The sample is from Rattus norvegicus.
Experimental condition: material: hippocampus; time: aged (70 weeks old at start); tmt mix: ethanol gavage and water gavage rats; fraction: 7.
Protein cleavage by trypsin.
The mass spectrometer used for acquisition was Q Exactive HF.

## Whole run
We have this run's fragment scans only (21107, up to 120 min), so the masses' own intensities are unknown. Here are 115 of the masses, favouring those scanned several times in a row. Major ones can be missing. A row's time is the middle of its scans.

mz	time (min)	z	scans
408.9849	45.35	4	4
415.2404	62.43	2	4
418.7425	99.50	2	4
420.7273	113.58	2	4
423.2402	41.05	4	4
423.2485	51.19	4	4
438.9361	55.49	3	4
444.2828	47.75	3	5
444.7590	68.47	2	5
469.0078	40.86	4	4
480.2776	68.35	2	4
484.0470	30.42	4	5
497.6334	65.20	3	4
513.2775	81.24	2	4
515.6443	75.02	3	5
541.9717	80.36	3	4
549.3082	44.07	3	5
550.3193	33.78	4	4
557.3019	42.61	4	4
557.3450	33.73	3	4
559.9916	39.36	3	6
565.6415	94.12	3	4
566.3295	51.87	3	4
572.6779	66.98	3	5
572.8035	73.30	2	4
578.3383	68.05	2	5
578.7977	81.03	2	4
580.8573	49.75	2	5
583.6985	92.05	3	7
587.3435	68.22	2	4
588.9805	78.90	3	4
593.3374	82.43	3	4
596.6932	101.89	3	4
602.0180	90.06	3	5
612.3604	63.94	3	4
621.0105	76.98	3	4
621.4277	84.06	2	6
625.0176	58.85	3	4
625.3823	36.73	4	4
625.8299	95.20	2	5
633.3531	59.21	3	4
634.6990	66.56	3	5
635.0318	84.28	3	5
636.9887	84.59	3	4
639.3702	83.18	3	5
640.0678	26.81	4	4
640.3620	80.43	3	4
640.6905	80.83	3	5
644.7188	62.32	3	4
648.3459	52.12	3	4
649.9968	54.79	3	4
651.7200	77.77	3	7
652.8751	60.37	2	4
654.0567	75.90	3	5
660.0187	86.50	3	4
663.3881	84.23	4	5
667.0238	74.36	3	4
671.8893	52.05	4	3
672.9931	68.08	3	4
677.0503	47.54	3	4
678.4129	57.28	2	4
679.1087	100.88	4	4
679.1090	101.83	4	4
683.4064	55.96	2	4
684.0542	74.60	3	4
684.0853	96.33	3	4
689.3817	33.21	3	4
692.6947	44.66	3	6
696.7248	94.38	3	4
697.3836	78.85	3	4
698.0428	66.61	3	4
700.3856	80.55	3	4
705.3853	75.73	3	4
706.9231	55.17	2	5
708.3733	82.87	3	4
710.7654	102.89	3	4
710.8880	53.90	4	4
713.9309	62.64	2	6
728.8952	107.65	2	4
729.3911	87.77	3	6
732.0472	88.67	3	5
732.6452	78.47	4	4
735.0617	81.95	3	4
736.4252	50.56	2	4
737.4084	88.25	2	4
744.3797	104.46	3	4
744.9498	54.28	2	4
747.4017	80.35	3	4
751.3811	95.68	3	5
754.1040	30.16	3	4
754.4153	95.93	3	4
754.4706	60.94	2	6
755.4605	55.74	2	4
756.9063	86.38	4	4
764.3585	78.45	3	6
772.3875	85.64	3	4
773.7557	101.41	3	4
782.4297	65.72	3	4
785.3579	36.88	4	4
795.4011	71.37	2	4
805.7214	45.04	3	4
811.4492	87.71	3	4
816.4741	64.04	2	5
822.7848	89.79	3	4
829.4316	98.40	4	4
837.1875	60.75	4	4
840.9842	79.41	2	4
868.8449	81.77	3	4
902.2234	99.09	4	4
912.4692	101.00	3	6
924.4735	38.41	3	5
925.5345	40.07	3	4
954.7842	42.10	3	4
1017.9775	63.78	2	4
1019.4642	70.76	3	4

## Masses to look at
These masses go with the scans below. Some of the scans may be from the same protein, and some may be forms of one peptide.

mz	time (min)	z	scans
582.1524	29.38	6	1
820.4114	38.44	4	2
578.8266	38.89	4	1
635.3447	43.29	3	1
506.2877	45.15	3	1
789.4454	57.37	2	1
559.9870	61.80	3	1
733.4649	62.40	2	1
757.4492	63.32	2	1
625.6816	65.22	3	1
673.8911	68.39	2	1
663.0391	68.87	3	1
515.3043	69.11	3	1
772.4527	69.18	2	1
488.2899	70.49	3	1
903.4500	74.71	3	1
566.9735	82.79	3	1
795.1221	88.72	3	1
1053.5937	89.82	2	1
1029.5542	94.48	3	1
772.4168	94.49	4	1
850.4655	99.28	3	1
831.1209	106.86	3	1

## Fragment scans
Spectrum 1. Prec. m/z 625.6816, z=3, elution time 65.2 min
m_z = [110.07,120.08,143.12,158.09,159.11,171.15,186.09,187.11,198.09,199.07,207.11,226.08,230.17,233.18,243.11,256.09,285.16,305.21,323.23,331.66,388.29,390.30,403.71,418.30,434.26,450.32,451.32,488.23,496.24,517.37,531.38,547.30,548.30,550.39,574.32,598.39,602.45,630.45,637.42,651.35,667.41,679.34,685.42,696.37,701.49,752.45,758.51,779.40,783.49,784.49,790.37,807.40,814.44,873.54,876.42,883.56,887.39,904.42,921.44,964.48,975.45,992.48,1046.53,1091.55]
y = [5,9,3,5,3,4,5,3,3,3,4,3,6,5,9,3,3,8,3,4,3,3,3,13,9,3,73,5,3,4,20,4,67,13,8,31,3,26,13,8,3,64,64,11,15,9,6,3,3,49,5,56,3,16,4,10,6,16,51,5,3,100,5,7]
Peak identities:
451.32 → y1 +K[+304.2071]
598.39 → y2 +F
685.42 → y3 +S
784.49 → y4 +V
883.56 → y5 +V
434.26 → b1 +[+304.2071]-E
548.30 → b2 +N
679.34 → b3 +M
807.40 → b4 +Q
921.44 → b5 +N
992.48 → b6 +A
1091.55 → b7 +V
667.41 → y3-H2O
790.37 → b4-NH3
904.42 → b5-NH3
975.45 → b6-NH3
651.35 → a3
779.40 → a4
964.48 → a6
158.09 → internal NA-CO
159.11 → internal VS-CO
186.09 → internal NA
187.11 → internal VS
243.11 → internal QN
285.16 → internal NAV
120.08 → F immonium
305.21 → intact tag
Putative peptide: [+304.2071]-ENMQNAVVSFK[+304.2071] [almost certain]
Probably mixed in: [+304.2071]-ILVAGDTM[+15.9949]DSVK[+304.2071], 3+, precursor 625.02. Ions: b2 531.38, y2 550.39, b3 630.45, y3 637.42, b4 701.49, y4 752.45, b5 758.51, b6 873.54

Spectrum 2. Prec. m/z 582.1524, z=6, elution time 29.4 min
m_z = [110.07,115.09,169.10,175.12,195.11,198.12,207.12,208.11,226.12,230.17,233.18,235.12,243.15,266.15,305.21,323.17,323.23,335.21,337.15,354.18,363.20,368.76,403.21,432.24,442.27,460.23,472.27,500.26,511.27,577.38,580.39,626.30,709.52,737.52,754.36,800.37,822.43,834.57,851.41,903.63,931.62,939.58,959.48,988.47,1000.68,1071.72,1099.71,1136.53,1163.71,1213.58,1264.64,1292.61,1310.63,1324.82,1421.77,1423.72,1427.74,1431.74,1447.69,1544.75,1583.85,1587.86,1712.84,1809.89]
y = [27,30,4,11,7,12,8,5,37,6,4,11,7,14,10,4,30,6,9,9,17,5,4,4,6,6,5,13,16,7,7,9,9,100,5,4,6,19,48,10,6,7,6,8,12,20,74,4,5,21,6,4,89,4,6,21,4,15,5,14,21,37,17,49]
Peak identities:
175.12 → y1 +R
511.27 → y4 +QAH
626.30 → y5 +N[+0.9840]
754.36 → y6 +Q
851.41 → y7 +P
988.47 → y8 +H
1213.58 → y10 +PQ
1310.63 → y11 +P
1447.69 → y12 +H
1544.75 → y13 +P
1712.84 → y15 +PA
1809.89 → y16 +P
737.52 → b1 +[+304.2071]-K[+304.2071]
834.57 → b2 +P
931.62 → b3 +P
1099.71 → b5 +PA
1324.82 → b7 +PQ
709.52 → a1
903.63 → a3
1071.72 → a5
169.10 → internal PA
195.11 → internal PP
198.12 → internal PQ-CO
207.12 → internal PH-CO
226.12 → internal PQ
235.12 → internal PH
266.15 → internal PPA
323.17 → internal PQP
354.18 → internal PQQ
363.20 → internal PPPA
403.21 → internal PAPH
460.23 → internal HPPQ
500.26 → internal PPAPH
110.07 → H immonium
305.21 → intact tag
Putative peptide: [+304.2071]-K[+304.2071]PPPAPQQPQPPAPHPPQHPQN[+0.9840]QAHR as its M+1 isotope [less likely]

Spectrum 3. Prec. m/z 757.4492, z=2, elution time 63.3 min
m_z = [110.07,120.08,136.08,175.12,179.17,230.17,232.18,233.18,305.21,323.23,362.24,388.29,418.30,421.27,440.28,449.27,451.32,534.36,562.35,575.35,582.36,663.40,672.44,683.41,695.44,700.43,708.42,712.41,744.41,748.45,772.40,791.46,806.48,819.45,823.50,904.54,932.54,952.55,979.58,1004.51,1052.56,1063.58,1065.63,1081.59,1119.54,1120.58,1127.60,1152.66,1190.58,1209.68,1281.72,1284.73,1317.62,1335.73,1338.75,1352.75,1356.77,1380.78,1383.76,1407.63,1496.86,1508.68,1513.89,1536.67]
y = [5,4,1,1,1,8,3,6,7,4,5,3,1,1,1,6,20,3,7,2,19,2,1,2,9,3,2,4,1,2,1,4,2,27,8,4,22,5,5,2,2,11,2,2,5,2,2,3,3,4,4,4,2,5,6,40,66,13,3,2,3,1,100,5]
Peak identities:
451.32 → y1 +K[+304.2071]
582.36 → y2 +M
695.44 → y3 +I
823.50 → y4 +Q
952.55 → y5 +E
1065.63 → y6 +L
1152.66 → y7 +S
362.24 → b1 +[+304.2071]-G
449.27 → b2 +S
562.35 → b3 +L
819.45 → b5 +EQ
932.54 → b6 +I
1063.58 → b7 +M
806.48 → y4-NH3
421.27 → a2
534.36 → a3
791.46 → a5
904.54 → a6
748.45 → precursor-H2O(2+)
1513.89 → precursor
305.21 → intact tag
Putative peptide: [+304.2071]-GSLEQIMK[+304.2071] [almost certain]

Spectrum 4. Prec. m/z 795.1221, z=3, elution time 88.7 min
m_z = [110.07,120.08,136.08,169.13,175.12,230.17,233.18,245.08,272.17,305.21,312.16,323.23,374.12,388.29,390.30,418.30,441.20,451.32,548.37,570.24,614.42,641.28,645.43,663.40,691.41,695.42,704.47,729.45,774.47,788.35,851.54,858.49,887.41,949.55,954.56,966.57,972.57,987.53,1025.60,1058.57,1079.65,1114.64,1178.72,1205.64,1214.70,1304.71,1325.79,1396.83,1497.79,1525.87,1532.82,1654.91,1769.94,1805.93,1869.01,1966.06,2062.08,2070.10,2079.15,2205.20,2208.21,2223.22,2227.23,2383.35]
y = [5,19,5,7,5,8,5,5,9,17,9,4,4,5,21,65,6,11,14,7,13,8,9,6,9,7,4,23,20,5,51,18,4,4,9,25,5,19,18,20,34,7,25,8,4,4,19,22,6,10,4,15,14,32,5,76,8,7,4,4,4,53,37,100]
Peak identities:
175.12 → y1 +R
272.17 → y2 +P
704.47 → y3 +K[+304.2071]
851.54 → y4 +F
966.57 → y5 +D
1079.65 → y6 +I
1178.72 → y7 +V
1325.79 → y8 +F
663.40 → y8(2+)
1396.83 → y9 +A
1525.87 → y10 +E
1654.91 → y11 +E
1769.94 → y12 +D
1869.01 → y13 +V
1966.06 → y14 +P
418.30 → b1 +[+304.2071]-L
614.42 → b3 +PV
729.45 → b4 +D
858.49 → b5 +E
987.53 → b6 +E
1058.57 → b7 +A
1205.64 → b8 +F
1304.71 → b9 +V
1532.82 → b11 +ID
949.55 → y5-NH3
390.30 → a1
2383.35 → precursor
245.08 → internal DE
312.16 → internal PVD
374.12 → internal DEE
441.20 → internal PVDE
570.24 → internal PVDEE
641.28 → internal PVDEEA
120.08 → F immonium
305.21 → intact tag
Putative peptide: [+304.2071]-LPVDEEAFVIDFK[+304.2071]PR [almost certain]

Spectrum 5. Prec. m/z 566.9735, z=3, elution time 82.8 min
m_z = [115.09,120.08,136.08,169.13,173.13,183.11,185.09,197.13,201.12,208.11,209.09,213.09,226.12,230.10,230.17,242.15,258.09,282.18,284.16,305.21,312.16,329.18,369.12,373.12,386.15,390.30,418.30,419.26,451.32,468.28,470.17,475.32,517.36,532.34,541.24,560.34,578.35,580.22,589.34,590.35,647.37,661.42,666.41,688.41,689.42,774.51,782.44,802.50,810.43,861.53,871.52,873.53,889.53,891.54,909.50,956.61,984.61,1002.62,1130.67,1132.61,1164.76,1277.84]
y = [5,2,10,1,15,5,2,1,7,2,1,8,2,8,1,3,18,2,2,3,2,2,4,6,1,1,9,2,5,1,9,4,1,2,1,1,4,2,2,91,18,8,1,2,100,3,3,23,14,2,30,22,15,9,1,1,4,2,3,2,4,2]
Peak identities: no ion series assigned
Putative peptide: no reliable match

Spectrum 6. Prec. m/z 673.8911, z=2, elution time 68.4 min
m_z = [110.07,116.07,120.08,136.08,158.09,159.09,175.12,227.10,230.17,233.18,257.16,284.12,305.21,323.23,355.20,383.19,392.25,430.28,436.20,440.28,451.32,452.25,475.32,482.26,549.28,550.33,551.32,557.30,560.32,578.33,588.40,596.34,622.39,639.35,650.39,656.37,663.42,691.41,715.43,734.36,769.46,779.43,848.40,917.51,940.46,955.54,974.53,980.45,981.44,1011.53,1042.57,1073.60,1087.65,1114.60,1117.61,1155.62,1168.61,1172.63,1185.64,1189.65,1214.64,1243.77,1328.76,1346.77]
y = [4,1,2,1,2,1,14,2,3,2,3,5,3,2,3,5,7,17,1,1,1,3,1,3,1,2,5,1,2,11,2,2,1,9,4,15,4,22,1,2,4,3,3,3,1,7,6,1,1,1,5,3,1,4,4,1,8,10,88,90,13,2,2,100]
Peak identities:
175.12 → y1 +R
430.28 → y4 +GVV
656.37 → y6 +PE
769.46 → y7 +I
955.54 → y8 +W
392.25 → b1 +[+304.2071]-S
578.33 → b2 +W
691.41 → b3 +I
917.51 → b5 +PE
974.53 → b6 +G
1073.60 → b7 +V
158.09 → y1-NH3
257.16 → y2-NH3
639.35 → y6-NH3
560.32 → b2-H2O
550.33 → a2
663.42 → a3
1346.77 → precursor
284.12 → internal PEG
383.19 → internal PEGV
482.26 → internal PEGVV
159.09 → W immonium
305.21 → intact tag
Putative peptide: [+304.2071]-SWIPEGVVR [almost certain]
Probably mixed in: [+304.2071]-M[+15.9949]VVEC[+57.0215]VMNNAIC[+57.0215]TR, 3+, precursor 672.99. Ions: y3 436.20, y4 549.28, b2 551.32, b3 650.39, y6 734.36, b4 779.43

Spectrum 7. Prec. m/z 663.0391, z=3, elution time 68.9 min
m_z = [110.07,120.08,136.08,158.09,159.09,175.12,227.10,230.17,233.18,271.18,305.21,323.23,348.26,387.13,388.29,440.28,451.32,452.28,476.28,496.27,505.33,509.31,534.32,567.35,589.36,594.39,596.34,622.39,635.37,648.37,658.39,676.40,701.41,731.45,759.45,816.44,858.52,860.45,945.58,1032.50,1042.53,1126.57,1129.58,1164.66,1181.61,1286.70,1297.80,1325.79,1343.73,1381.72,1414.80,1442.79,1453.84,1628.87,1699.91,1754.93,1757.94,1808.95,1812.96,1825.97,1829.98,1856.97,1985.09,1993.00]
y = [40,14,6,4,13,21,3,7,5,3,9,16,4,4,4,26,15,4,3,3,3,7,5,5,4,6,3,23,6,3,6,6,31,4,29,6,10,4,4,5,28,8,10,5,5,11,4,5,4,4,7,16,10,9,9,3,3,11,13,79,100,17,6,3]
Peak identities:
175.12 → y1 +R
701.41 → y6
816.44 → y7 +D
1042.53 → y9 +PE
476.28 → b2 +[+304.2071]-GN
589.36 → b3 +L
676.40 → b4 +S
945.58 → b6 +LR
1286.70 → b9 +PED
1343.73 → b10 +G
1442.79 → b11 +V
1628.87 → b12 +W
1699.91 → b13 +A
158.09 → y1-NH3
271.18 → y2-NH3
1181.61 → y10-NH3
1381.72 → y12-NH3
658.39 → b4-H2O
1414.80 → a11
159.09 → W immonium
305.21 → intact tag
Putative peptide: [+304.2071]-GNLSLRPEDGVWALR [almost certain]

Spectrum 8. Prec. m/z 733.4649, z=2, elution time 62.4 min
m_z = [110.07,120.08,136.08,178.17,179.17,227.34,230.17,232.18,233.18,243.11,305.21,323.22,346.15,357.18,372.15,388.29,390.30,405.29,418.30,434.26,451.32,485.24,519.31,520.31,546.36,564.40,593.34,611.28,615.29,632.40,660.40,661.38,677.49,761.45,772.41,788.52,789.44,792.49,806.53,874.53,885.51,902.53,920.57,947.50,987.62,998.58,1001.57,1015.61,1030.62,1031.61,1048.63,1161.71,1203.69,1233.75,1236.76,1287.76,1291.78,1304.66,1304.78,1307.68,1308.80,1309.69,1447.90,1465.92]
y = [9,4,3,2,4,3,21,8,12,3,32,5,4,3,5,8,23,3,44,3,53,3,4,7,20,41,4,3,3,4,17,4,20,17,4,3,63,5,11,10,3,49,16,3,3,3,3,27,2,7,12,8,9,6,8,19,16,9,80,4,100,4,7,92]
Peak identities:
451.32 → y1 +K[+304.2071]
564.40 → y2 +L
677.49 → y3 +I
806.53 → y4 +E
920.57 → y5 +N
1048.63 → y6 +Q
418.30 → b1 +[+304.2071]-L
546.36 → b2 +Q
660.40 → b3 +N
789.44 → b4 +E
902.53 → b5 +I
1015.61 → b6 +L
788.52 → y4-H2O
1030.62 → y6-H2O
1031.61 → y6-NH3
772.41 → b4-NH3
885.51 → b5-NH3
998.58 → b6-NH3
390.30 → a1
632.40 → a3
761.45 → a4
874.53 → a5
987.62 → a6
1465.92 → precursor
243.11 → internal QN
357.18 → internal NEI
372.15 → internal QNE
485.24 → internal QNEI
305.21 → intact tag
Putative peptide: [+304.2071]-LQNEILK[+304.2071] [almost certain]

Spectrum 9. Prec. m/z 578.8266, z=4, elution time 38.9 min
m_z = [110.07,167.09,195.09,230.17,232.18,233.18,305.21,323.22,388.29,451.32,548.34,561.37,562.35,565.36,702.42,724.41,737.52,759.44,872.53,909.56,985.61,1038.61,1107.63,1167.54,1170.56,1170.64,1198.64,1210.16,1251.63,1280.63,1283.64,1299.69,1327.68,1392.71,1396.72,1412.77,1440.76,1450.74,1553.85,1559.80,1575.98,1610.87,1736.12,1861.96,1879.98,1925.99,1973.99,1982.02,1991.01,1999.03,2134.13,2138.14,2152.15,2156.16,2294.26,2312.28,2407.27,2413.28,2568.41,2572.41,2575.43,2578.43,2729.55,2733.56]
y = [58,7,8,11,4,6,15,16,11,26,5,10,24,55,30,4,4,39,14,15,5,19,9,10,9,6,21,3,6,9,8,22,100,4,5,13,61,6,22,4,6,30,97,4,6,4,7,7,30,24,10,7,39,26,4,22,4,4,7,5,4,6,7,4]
Peak identities:
451.32 → y1 +K[+304.2071]
565.36 → y2 +N
702.42 → y3 +H
759.44 → y4 +G
872.53 → y5 +L
985.61 → y6 +L
737.52 → b1 +[+304.2071]-K[+304.2071]
909.56 → b3 +GD
1038.61 → b4 +E
1198.64 → b5 +C[+57.0215]
1327.68 → b6 +E
1440.76 → b7 +L
1553.85 → b8 +L
1610.87 → b9 +G
1861.96 → b11 +HN
548.34 → y2-NH3
1170.64 → a5
1299.69 → a6
1412.77 → a7
2312.28 → precursor
167.09 → internal GH-CO
195.09 → internal GH
110.07 → H immonium
305.21 → intact tag
Putative peptide: [+304.2071]-K[+304.2071]GDEC[+57.0215]ELLGHNK[+304.2071] [almost certain]

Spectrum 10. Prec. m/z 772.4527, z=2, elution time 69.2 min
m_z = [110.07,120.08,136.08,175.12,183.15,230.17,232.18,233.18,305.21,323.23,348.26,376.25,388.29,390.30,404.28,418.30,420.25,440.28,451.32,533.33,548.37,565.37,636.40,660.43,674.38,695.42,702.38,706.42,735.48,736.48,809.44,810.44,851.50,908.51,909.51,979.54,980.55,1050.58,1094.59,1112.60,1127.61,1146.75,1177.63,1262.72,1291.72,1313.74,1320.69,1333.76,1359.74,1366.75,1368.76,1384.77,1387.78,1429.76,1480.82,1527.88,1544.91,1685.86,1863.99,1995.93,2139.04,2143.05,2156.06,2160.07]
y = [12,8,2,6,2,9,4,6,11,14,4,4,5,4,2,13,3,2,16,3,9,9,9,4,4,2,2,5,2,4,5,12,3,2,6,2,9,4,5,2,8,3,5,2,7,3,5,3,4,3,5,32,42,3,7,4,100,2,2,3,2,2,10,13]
Peak identities:
451.32 → y1 +K[+304.2071]
636.40 → y3 +AN
735.48 → y4 +V
418.30 → b1 +[+304.2071]-L
565.37 → b2 +F
809.44 → b4 +ED
908.51 → b5 +V
979.54 → b6 +A
390.30 → a1
120.08 → F immonium
305.21 → intact tag
Putative peptide: [+304.2071]-LFEDVANK[+304.2071] [highly likely]

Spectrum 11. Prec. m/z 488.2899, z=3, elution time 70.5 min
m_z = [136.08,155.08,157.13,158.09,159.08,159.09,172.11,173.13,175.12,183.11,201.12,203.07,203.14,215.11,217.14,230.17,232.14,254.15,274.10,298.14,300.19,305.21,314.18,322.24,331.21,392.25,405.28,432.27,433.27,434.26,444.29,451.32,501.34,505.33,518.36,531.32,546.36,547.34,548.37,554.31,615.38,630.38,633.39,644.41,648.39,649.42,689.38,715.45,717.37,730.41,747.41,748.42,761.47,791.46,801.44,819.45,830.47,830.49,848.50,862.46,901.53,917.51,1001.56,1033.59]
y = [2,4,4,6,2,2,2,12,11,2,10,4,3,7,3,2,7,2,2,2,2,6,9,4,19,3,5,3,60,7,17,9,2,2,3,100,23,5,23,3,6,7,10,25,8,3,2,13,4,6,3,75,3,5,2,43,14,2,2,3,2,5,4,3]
Peak identities:
175.12 → y1 +R
232.14 → y2 +G
331.21 → y3 +V
444.29 → y4 +I
531.32 → y5 +S
644.41 → y6 +I
715.45 → y7 +A
830.47 → y8 +D
917.51 → y9 +S
433.27 → b1 +[+304.2071]-Q
546.36 → b2 +L
633.39 → b3 +S
748.42 → b4 +D
819.45 → b5 +A
158.09 → y1-NH3
215.11 → y2-NH3
314.18 → y3-NH3
615.38 → b3-H2O
730.41 → b4-H2O
801.44 → b5-H2O
1001.56 → b7-H2O
405.28 → a1
518.36 → a2
791.46 → a5
173.13 → internal LS-CO
183.11 → internal LS-H2O
201.12 → internal LS
203.07 → internal SD
274.10 → internal SDA
300.19 → internal SIV
305.21 → intact tag
Putative peptide: [+304.2071]-QLSDAISIVGR [almost certain]

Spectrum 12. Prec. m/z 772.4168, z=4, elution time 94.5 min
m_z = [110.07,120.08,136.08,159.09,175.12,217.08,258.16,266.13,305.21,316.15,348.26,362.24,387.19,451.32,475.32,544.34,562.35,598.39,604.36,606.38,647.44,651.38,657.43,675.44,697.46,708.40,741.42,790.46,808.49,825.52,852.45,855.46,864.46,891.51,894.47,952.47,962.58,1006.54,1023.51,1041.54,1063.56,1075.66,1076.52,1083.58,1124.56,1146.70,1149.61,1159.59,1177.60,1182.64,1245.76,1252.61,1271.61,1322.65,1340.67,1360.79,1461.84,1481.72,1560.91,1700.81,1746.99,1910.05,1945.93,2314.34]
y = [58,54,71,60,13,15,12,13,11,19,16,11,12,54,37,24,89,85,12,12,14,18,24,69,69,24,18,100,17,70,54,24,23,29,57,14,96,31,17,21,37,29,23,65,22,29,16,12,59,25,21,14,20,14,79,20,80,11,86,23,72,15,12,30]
Peak identities:
451.32 → y1 +K[+304.2071]
598.39 → y2 +F
697.46 → y3 +V
825.52 → y4 +Q
962.58 → y5 +H
1075.66 → y6 +L
1146.70 → y7 +A
1245.76 → y8 +V
1360.79 → y9 +D
1461.84 → y10 +T
1560.91 → y11 +V
1746.99 → y12 +W
1910.05 → y13 +Y
362.24 → b1 +[+304.2071]-G
475.32 → b2 +L
562.35 → b3 +S
675.44 → b4 +I
790.46 → b5 +D
891.51 → b6 +T
1006.54 → b7 +D
1063.56 → b8 +G
1177.60 → b9 +N
1340.67 → b10 +Y
808.49 → y4-NH3
544.34 → b3-H2O
657.43 → b4-H2O
1159.59 → b9-H2O
1322.65 → b10-H2O
647.44 → a4
1149.61 → a9
217.08 → internal DT
266.13 → internal HQ
316.15 → internal SID
387.19 → internal TDVA
110.07 → H immonium
120.08 → F immonium
136.08 → Y immonium
159.09 → W immonium
305.21 → intact tag
Putative peptide: [+304.2071]-GLSIDTDGNYWVTDVALHQVFK[+304.2071] [almost certain]

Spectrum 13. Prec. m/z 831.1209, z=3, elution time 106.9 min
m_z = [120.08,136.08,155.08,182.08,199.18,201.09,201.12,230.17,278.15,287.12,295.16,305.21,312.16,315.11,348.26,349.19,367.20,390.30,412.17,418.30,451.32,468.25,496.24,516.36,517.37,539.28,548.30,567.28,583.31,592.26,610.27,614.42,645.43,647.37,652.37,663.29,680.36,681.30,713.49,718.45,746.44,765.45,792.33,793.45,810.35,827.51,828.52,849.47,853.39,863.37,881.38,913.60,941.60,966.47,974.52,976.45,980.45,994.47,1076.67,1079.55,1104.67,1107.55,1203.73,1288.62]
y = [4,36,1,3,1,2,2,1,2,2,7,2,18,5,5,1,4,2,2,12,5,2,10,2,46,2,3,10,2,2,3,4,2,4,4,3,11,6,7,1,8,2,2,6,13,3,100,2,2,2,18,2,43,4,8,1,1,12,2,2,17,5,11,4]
Peak identities:
182.08 → y1 +Y
295.16 → y2 +L
974.52 → y9
1288.62 → y12 +PGC[+57.0215]
418.30 → b1 +[+304.2071]-I
517.37 → b2 +V
614.42 → b3 +P
713.49 → b4 +V
828.52 → b5 +D
941.60 → b6 +I
1104.67 → b7 +Y
1203.73 → b8 +V
390.30 → a1
913.60 → a6
1076.67 → a7
155.08 → internal PG
201.09 → internal AE
312.16 → internal PVD
315.11 → internal PGC[+57.0215]
367.20 → internal PPTA
412.17 → internal PGC[+57.0215]P
496.24 → internal PPTAE
567.28 → internal PPTAEA
583.31 → internal PTAEAL
610.27 → internal PGC[+57.0215]PPT
136.08 → Y immonium
305.21 → intact tag
Putative peptide: [+304.2071]-IVPVDIYVPGC[+57.0215]PPTAEALLY [almost certain]

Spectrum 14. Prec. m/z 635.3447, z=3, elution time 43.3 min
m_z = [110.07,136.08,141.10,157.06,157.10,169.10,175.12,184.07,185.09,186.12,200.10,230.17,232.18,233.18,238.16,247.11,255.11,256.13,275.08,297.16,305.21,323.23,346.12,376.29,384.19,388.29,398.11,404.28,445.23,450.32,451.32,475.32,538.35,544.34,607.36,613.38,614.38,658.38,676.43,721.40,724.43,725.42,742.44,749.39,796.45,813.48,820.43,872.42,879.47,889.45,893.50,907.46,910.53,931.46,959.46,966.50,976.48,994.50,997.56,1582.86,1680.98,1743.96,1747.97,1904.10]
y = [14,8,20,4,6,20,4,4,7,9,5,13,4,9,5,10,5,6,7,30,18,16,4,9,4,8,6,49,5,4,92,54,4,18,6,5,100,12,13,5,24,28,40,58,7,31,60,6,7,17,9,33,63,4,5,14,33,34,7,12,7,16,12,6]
Peak identities:
451.32 → y1 +K[+304.2071]
614.38 → y2 +Y
742.44 → y3 +Q
813.48 → y4 +A
910.53 → y5 +P
997.56 → y6 +S
404.28 → b1 +[+304.2071]-V
475.32 → b2 +A
749.39 → b4 +C[+57.0215]N
820.43 → b5 +A
907.46 → b6 +S
994.50 → b7 +S
724.43 → y3-H2O
725.42 → y3-NH3
796.45 → y4-NH3
893.50 → y5-NH3
889.45 → b6-H2O
976.48 → b7-H2O
376.29 → a1
607.36 → a3
721.40 → a4
879.47 → a6
966.50 → a7
141.10 → internal PA-CO
157.10 → internal SP-CO
169.10 → internal PA
185.09 → internal SP
200.10 → internal AQ
256.13 → internal SPA
275.08 → internal C[+57.0215]N
297.16 → internal PAQ
346.12 → internal AC[+57.0215]N
384.19 → internal SPAQ
136.08 → Y immonium
305.21 → intact tag
Putative peptide: [+304.2071]-VAC[+57.0215]NASSPAQYK[+304.2071] [almost certain]

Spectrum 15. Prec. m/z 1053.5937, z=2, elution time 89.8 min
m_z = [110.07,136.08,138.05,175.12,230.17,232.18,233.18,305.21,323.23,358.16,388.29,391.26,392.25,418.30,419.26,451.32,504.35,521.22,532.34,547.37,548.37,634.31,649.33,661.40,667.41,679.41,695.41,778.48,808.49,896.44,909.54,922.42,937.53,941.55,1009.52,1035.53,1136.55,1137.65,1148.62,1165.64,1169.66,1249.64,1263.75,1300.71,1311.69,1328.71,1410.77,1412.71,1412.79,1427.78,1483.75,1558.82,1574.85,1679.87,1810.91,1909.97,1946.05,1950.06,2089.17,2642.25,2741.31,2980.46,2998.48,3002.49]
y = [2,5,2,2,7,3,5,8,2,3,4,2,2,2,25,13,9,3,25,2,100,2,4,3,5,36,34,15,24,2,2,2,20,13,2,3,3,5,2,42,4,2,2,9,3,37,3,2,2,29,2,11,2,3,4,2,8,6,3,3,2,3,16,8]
Peak identities:
451.32 → y1 +K[+304.2071]
548.37 → y2 +P
679.41 → y3 +M
778.48 → y4 +V
941.55 → y5 +Y
1169.66 → y7 +DI
1574.85 → y10 +YLE
419.26 → b1 +[+304.2071]-N
532.34 → b2 +I
695.41 → b3 +Y
808.49 → b4 +L
937.53 → b5 +E
1165.64 → b7 +DI
1328.71 → b8 +Y
1427.78 → b9 +V
1558.82 → b10 +M
661.40 → y3-H2O
1035.53 → b6-NH3
1148.62 → b7-NH3
1311.69 → b8-NH3
391.26 → a1
504.35 → a2
667.41 → a3
909.54 → a5
1137.65 → a7
1300.71 → a8
358.16 → internal LED
521.22 → internal YLED
136.08 → Y immonium
305.21 → intact tag
Putative peptide: [+304.2071]-NIYLEDIYVMPK[+304.2071] [almost certain]

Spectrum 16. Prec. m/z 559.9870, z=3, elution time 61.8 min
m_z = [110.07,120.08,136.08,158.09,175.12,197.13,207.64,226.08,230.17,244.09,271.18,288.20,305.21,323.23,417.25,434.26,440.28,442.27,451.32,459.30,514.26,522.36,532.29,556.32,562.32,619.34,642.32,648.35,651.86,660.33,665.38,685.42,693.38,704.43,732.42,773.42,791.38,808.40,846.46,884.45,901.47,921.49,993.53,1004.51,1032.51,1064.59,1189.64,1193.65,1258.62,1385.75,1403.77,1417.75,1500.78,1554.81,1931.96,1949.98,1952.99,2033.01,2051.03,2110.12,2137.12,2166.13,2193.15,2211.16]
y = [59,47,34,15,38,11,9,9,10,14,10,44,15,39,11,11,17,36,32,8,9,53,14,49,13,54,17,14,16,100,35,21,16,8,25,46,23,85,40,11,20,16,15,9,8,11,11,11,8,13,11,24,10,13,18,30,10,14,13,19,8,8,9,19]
Peak identities:
451.32 → y1 +K[+304.2071]
522.36 → y2 +A
685.42 → y3 +Y
434.26 → b1 +[+304.2071]-E
562.32 → b2 +Q
619.34 → b3 +G
732.42 → b4 +L
846.46 → b5 +N
993.53 → b6 +F
704.43 → a4
120.08 → F immonium
136.08 → Y immonium
305.21 → intact tag
Putative peptide: [+304.2071]-EQGLNFYAK[+304.2071] [almost certain]

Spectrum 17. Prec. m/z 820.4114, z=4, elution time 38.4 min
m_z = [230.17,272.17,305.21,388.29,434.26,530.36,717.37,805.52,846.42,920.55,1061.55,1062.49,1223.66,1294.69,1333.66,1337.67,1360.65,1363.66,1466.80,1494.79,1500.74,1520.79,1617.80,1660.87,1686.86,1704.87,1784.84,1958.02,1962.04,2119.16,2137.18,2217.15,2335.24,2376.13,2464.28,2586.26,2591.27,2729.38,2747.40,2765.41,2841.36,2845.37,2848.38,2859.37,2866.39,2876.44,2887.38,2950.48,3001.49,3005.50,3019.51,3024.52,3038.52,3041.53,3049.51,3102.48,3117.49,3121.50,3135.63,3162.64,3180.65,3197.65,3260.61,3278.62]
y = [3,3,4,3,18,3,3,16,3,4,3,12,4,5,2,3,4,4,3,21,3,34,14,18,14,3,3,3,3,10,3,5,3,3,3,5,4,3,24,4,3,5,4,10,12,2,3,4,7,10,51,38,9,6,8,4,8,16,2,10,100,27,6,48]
Peak identities:
272.17 → y2 +PR
805.52 → y4 +TK[+304.2071]
920.55 → y5 +D
1223.66 → y8 +SSE
1294.69 → y9 +A
1520.79 → y11 +PE
1784.84 → y13 +PS[+79.9663]
2217.15 → y14 +K[+304.2071]
2845.37 → y20
434.26 → b1 +[+304.2071]-E
717.37 → b4 +PGE
846.42 → b5 +E
1062.49 → b7 +TD
1494.79 → b8 +K[+304.2071]
1686.86 → y13-H3PO4
2119.16 → y14-H3PO4
2335.24 → y16-H3PO4
2464.28 → y17-H3PO4
2747.40 → y20-H3PO4
1660.87 → b10-H3PO4
2376.13 → b17-H3PO4
1466.80 → a8
3278.62 → precursor
305.21 → intact tag
Putative peptide: [+304.2071]-EPGEETDK[+304.2071]PS[+79.9663]PEASSEDTK[+304.2071]PR [almost certain]

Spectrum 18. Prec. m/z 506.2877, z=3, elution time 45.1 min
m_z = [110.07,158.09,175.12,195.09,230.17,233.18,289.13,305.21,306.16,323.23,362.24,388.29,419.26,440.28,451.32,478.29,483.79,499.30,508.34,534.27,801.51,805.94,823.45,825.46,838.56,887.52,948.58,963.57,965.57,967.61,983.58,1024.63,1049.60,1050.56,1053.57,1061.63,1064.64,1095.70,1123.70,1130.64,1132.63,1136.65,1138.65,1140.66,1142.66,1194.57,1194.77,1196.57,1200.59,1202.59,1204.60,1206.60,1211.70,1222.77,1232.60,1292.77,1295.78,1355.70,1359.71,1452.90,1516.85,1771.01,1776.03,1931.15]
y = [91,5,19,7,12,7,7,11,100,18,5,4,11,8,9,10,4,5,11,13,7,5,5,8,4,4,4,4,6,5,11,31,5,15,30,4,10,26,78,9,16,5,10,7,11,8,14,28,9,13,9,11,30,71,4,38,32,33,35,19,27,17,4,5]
Peak identities:
175.12 → y1 +R
306.16 → y2 +M
534.27 → y4 +LD
983.58 → b3 +[+304.2071]-K[+304.2071]MD
1211.70 → b5 +LD
158.09 → y1-NH3
289.13 → y2-NH3
965.57 → b3-H2O
1516.85 → precursor
305.21 → intact tag
Putative peptide: [+304.2071]-K[+304.2071]MDLDMR [highly likely]

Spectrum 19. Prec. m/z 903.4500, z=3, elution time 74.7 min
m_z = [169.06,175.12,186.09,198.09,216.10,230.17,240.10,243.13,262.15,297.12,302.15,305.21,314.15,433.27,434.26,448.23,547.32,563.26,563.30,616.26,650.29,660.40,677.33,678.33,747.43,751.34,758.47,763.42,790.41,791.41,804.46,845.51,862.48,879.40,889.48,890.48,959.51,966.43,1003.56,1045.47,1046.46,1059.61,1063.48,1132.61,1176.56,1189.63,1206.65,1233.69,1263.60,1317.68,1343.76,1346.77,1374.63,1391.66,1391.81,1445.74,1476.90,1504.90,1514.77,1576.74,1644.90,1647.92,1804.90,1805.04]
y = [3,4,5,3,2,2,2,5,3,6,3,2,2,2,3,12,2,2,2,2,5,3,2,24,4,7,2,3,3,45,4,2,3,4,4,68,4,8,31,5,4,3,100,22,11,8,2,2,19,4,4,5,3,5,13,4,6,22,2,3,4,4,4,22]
Peak identities:
175.12 → y1 +R
262.15 → y2 +S
448.23 → y3 +W
563.26 → y4 +D
650.29 → y5 +S
751.34 → y6 +T
879.40 → y7 +Q
966.43 → y8 +S
1063.48 → y9 +P
1176.56 → y10 +L
1263.60 → y11 +S
1391.66 → y12 +Q
1576.74 → y14 +GQ
434.26 → b1 +[+304.2071]-E
563.30 → b2 +E
678.33 → b3 +D
791.41 → b4 +I
890.48 → b5 +V
1003.56 → b6 +L
1132.61 → b7 +E
1189.63 → b8 +G
1317.68 → b9 +Q
1445.74 → b10 +Q
1045.47 → y9-H2O
1046.46 → y9-NH3
1374.63 → y12-NH3
1514.77 → b11-H2O
763.42 → a4
862.48 → a5
186.09 → internal GQ
198.09 → internal QS-H2O
216.10 → internal QS
243.13 → internal LE
314.15 → internal GQQ
616.26 → internal PSQTSD
305.21 → intact tag
Putative peptide: [+304.2071]-EEDIVLEGQQSLPSQTSDWSR [almost certain]

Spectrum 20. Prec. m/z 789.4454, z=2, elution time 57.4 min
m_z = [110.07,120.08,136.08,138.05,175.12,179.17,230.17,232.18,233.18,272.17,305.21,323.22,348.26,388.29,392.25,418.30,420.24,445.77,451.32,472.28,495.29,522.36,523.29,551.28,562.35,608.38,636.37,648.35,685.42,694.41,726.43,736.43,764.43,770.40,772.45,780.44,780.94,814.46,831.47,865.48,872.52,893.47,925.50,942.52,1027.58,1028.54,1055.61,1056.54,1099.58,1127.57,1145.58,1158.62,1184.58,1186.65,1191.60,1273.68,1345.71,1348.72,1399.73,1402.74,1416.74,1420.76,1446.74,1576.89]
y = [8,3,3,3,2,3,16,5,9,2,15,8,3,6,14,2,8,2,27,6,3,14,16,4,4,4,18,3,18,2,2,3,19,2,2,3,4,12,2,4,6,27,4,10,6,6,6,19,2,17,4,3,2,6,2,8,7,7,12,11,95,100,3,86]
Peak identities:
451.32 → y1 +K[+304.2071]
522.36 → y2 +A
685.42 → y3 +Y
814.46 → y4 +E
942.52 → y5 +Q
1055.61 → y6 +L
1186.65 → y7 +M
392.25 → b1 +[+304.2071]-S
523.29 → b2 +M
636.37 → b3 +L
764.43 → b4 +Q
893.47 → b5 +E
1056.54 → b6 +Y
1127.57 → b7 +A
925.50 → y5-NH3
495.29 → a2
608.38 → a3
736.43 → a4
865.48 → a5
1028.54 → a6
1099.58 → a7
780.44 → precursor-H2O(2+)
780.94 → precursor-NH3(2+)
136.08 → Y immonium
305.21 → intact tag
Putative peptide: [+304.2071]-SMLQEYAK[+304.2071] [almost certain]

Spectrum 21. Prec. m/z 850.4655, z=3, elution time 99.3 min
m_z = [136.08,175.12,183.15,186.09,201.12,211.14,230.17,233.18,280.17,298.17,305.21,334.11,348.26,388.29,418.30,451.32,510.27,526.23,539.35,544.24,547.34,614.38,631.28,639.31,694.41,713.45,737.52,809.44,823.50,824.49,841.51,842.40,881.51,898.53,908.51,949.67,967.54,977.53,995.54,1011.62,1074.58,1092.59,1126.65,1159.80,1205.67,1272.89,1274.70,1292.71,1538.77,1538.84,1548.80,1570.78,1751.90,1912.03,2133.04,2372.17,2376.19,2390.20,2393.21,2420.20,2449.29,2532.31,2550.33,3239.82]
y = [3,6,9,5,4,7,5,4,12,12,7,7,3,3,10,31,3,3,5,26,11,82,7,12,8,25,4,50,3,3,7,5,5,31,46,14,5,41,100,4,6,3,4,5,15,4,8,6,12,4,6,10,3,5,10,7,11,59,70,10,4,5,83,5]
Peak identities:
451.32 → y1 +K[+304.2071]
614.38 → y2 +Y
713.45 → y3 +V
841.51 → y4 +Q
898.53 → y5 +G
1011.62 → y6 +I
1126.65 → y7 +D
418.30 → b1 +[+304.2071]-L
547.34 → b2 +E
694.41 → b3 +F
809.44 → b4 +D
908.51 → b5 +V
995.54 → b6 +S
1092.59 → b7 +P
1205.67 → b8 +L
1292.71 → b9 +S
1538.77 → b11 +MD
823.50 → y4-H2O
824.49 → y4-NH3
881.51 → y5-NH3
977.53 → b6-H2O
1074.58 → b7-H2O
1274.70 → b9-H2O
967.54 → a6
183.15 → internal PL-CO
186.09 → internal GQ
201.12 → internal LS
211.14 → internal PL
280.17 → internal SPL-H2O
298.17 → internal SPL
334.11 → internal SMD
544.24 → internal PLSMD
136.08 → Y immonium
305.21 → intact tag
Putative peptide: [+304.2071]-LEFDVSPLSMDIGQVYK[+304.2071] [almost certain]

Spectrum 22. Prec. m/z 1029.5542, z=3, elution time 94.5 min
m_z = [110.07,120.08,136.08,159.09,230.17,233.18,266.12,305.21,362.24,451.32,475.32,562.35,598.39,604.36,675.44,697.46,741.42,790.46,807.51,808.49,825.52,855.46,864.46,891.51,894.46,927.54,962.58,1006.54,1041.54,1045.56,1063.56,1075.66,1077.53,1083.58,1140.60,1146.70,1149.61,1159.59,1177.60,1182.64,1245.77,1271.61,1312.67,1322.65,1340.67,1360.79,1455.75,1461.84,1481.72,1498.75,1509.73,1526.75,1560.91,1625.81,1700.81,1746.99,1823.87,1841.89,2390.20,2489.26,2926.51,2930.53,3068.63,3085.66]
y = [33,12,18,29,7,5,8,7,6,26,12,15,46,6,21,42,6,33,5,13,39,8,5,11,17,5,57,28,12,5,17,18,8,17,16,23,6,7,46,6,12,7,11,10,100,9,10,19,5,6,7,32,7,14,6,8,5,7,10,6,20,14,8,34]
The same neutral mass as scan 12, in a different charge state and at about the same time. Shared peaks include that scan's y5, y6, y7, y8, y9, y10, y11 and y12.
Peak identities:
451.32 → y1 +K[+304.2071]
598.39 → y2 +F
697.46 → y3 +V
825.52 → y4 +Q
962.58 → y5 +H
1075.66 → y6 +L
1146.70 → y7 +A
1245.77 → y8 +V
1360.79 → y9 +D
1461.84 → y10 +T
1560.91 → y11 +V
1746.99 → y12 +W
362.24 → b1 +[+304.2071]-G
475.32 → b2 +L
562.35 → b3 +S
675.44 → b4 +I
790.46 → b5 +D
891.51 → b6 +T
1006.54 → b7 +D
1063.56 → b8 +G
1177.60 → b9 +N
1340.67 → b10 +Y
1526.75 → b11 +W
1625.81 → b12 +V
1841.89 → b14 +TD
2390.20 → b19
2489.26 → b20 +V
807.51 → y4-H2O
808.49 → y4-NH3
1159.59 → b9-H2O
1322.65 → b10-H2O
1509.73 → b11-NH3
1823.87 → b14-H2O
1149.61 → a9
1312.67 → a10
1498.75 → a11
266.12 → internal HQ
110.07 → H immonium
120.08 → F immonium
136.08 → Y immonium
159.09 → W immonium
305.21 → intact tag
Putative peptide: [+304.2071]-GLSIDTDGNYWVTDVALHQVFK[+304.2071] [almost certain]

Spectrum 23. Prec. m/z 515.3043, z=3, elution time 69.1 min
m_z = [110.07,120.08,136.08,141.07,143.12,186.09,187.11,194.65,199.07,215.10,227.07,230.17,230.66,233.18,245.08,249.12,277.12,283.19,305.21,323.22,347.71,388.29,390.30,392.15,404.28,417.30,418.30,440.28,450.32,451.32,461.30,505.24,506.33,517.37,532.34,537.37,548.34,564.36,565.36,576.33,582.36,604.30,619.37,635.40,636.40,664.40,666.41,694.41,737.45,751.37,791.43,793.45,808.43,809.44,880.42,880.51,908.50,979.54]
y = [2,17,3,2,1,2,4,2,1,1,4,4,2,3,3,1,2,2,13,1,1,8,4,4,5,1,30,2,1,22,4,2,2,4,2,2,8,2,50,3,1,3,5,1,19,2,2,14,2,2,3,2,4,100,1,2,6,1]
The same neutral mass as scan 10, at another charge and at about the same time. Recurring here: that scan's b1, b2, b4, b5, b6, y1 and y3.
Peak identities:
451.32 → y1 +K[+304.2071]
283.19 → y2(2+) +N
636.40 → y3 +A
418.30 → b1 +[+304.2071]-L
565.36 → b2 +F
694.41 → b3 +E
809.44 → b4 +D
908.50 → b5 +V
979.54 → b6 +A
548.34 → y2-NH3
619.37 → y3-NH3
791.43 → b4-H2O
390.30 → a1
537.37 → a2
666.41 → a3
880.51 → a5
186.09 → internal AN
187.11 → internal DV-CO
215.10 → internal DV
227.07 → internal ED-H2O
245.08 → internal ED
249.12 → internal FE-CO
277.12 → internal FE
392.15 → internal FED
120.08 → F immonium
305.21 → intact tag
Putative peptide: [+304.2071]-LFEDVANK[+304.2071] [almost certain]

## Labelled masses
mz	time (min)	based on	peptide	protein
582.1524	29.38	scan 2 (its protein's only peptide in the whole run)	[+304.2071]-K[+304.2071]PPPAPQQPQPPAPHPPQHPQN[+0.9840]QAHR as its M+1 isotope (only a guess)	Ckap4, if the peptide is right (rests on one peptide)
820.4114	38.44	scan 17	[+304.2071]-EPGEETDK[+304.2071]PS[+79.9663]PEASSEDTK[+304.2071]PR	Ogfrl1
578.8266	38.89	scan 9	[+304.2071]-K[+304.2071]GDEC[+57.0215]ELLGHNK[+304.2071]	Tufm
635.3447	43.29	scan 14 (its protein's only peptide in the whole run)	[+304.2071]-VAC[+57.0215]NASSPAQYK[+304.2071]	Fzd3 (rests on one peptide)
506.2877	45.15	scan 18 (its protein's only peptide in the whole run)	[+304.2071]-K[+304.2071]MDLDMR	Nos1 (rests on one peptide)
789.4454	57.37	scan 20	[+304.2071]-SMLQEYAK[+304.2071]	Cse1l
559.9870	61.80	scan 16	[+304.2071]-EQGLNFYAK[+304.2071]	Ogfrl1
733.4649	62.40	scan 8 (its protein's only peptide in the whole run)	[+304.2071]-LQNEILK[+304.2071]	Ckap4 (rests on one peptide)
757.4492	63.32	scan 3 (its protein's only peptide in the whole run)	[+304.2071]-GSLEQIMK[+304.2071]	Mark1 (rests on one peptide)
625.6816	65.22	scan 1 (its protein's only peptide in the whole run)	[+304.2071]-ENMQNAVVSFK[+304.2071]	Plcl2 (rests on one peptide)
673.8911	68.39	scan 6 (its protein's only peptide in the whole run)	[+304.2071]-SWIPEGVVR	Rab27a (rests on one peptide)
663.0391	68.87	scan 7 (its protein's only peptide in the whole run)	[+304.2071]-GNLSLRPEDGVWALR	Trim26 (rests on one peptide)
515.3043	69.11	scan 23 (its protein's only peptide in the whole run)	[+304.2071]-LFEDVANK[+304.2071]	Usp47 (rests on one peptide)
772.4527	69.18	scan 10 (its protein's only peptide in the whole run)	[+304.2071]-LFEDVANK[+304.2071]	Usp47 (rests on one peptide)
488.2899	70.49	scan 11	[+304.2071]-QLSDAISIVGR	Cse1l
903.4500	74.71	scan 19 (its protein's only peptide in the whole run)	[+304.2071]-EEDIVLEGQQSLPSQTSDWSR	Fam171b (rests on one peptide)
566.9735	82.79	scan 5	unassigned	-
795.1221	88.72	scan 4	[+304.2071]-LPVDEEAFVIDFK[+304.2071]PR	Pam
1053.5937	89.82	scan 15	[+304.2071]-NIYLEDIYVMPK[+304.2071]	Sat2
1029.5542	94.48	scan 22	[+304.2071]-GLSIDTDGNYWVTDVALHQVFK[+304.2071]	Pam
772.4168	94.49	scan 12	[+304.2071]-GLSIDTDGNYWVTDVALHQVFK[+304.2071]	Pam
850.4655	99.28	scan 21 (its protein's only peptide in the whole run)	[+304.2071]-LEFDVSPLSMDIGQVYK[+304.2071]	Aasdhppt (rests on one peptide)
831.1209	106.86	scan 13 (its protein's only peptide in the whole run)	[+304.2071]-IVPVDIYVPGC[+57.0215]PPTAEALLY	Ndufs7 (rests on one peptide)

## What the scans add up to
- Scans 4, 12 and 22: 2 peptides of Peptidylglycine alpha-amidating monooxygenase (Pam, P14925). These scans cover residues 86-100 and 586-607 of its 976 residues.
- Scans 11 and 20: 2 peptides of Exportin-2 (Cse1l, A0ABK0L107). These scans cover residues 110-120 and 411-418 of its 978 residues.
- Scans 16 and 17: 2 peptides of Opioid growth factor receptor-like protein 1 (Ogfrl1, Q4KLH3). These scans cover residues 167-175 and 373-393 of its 465 residues.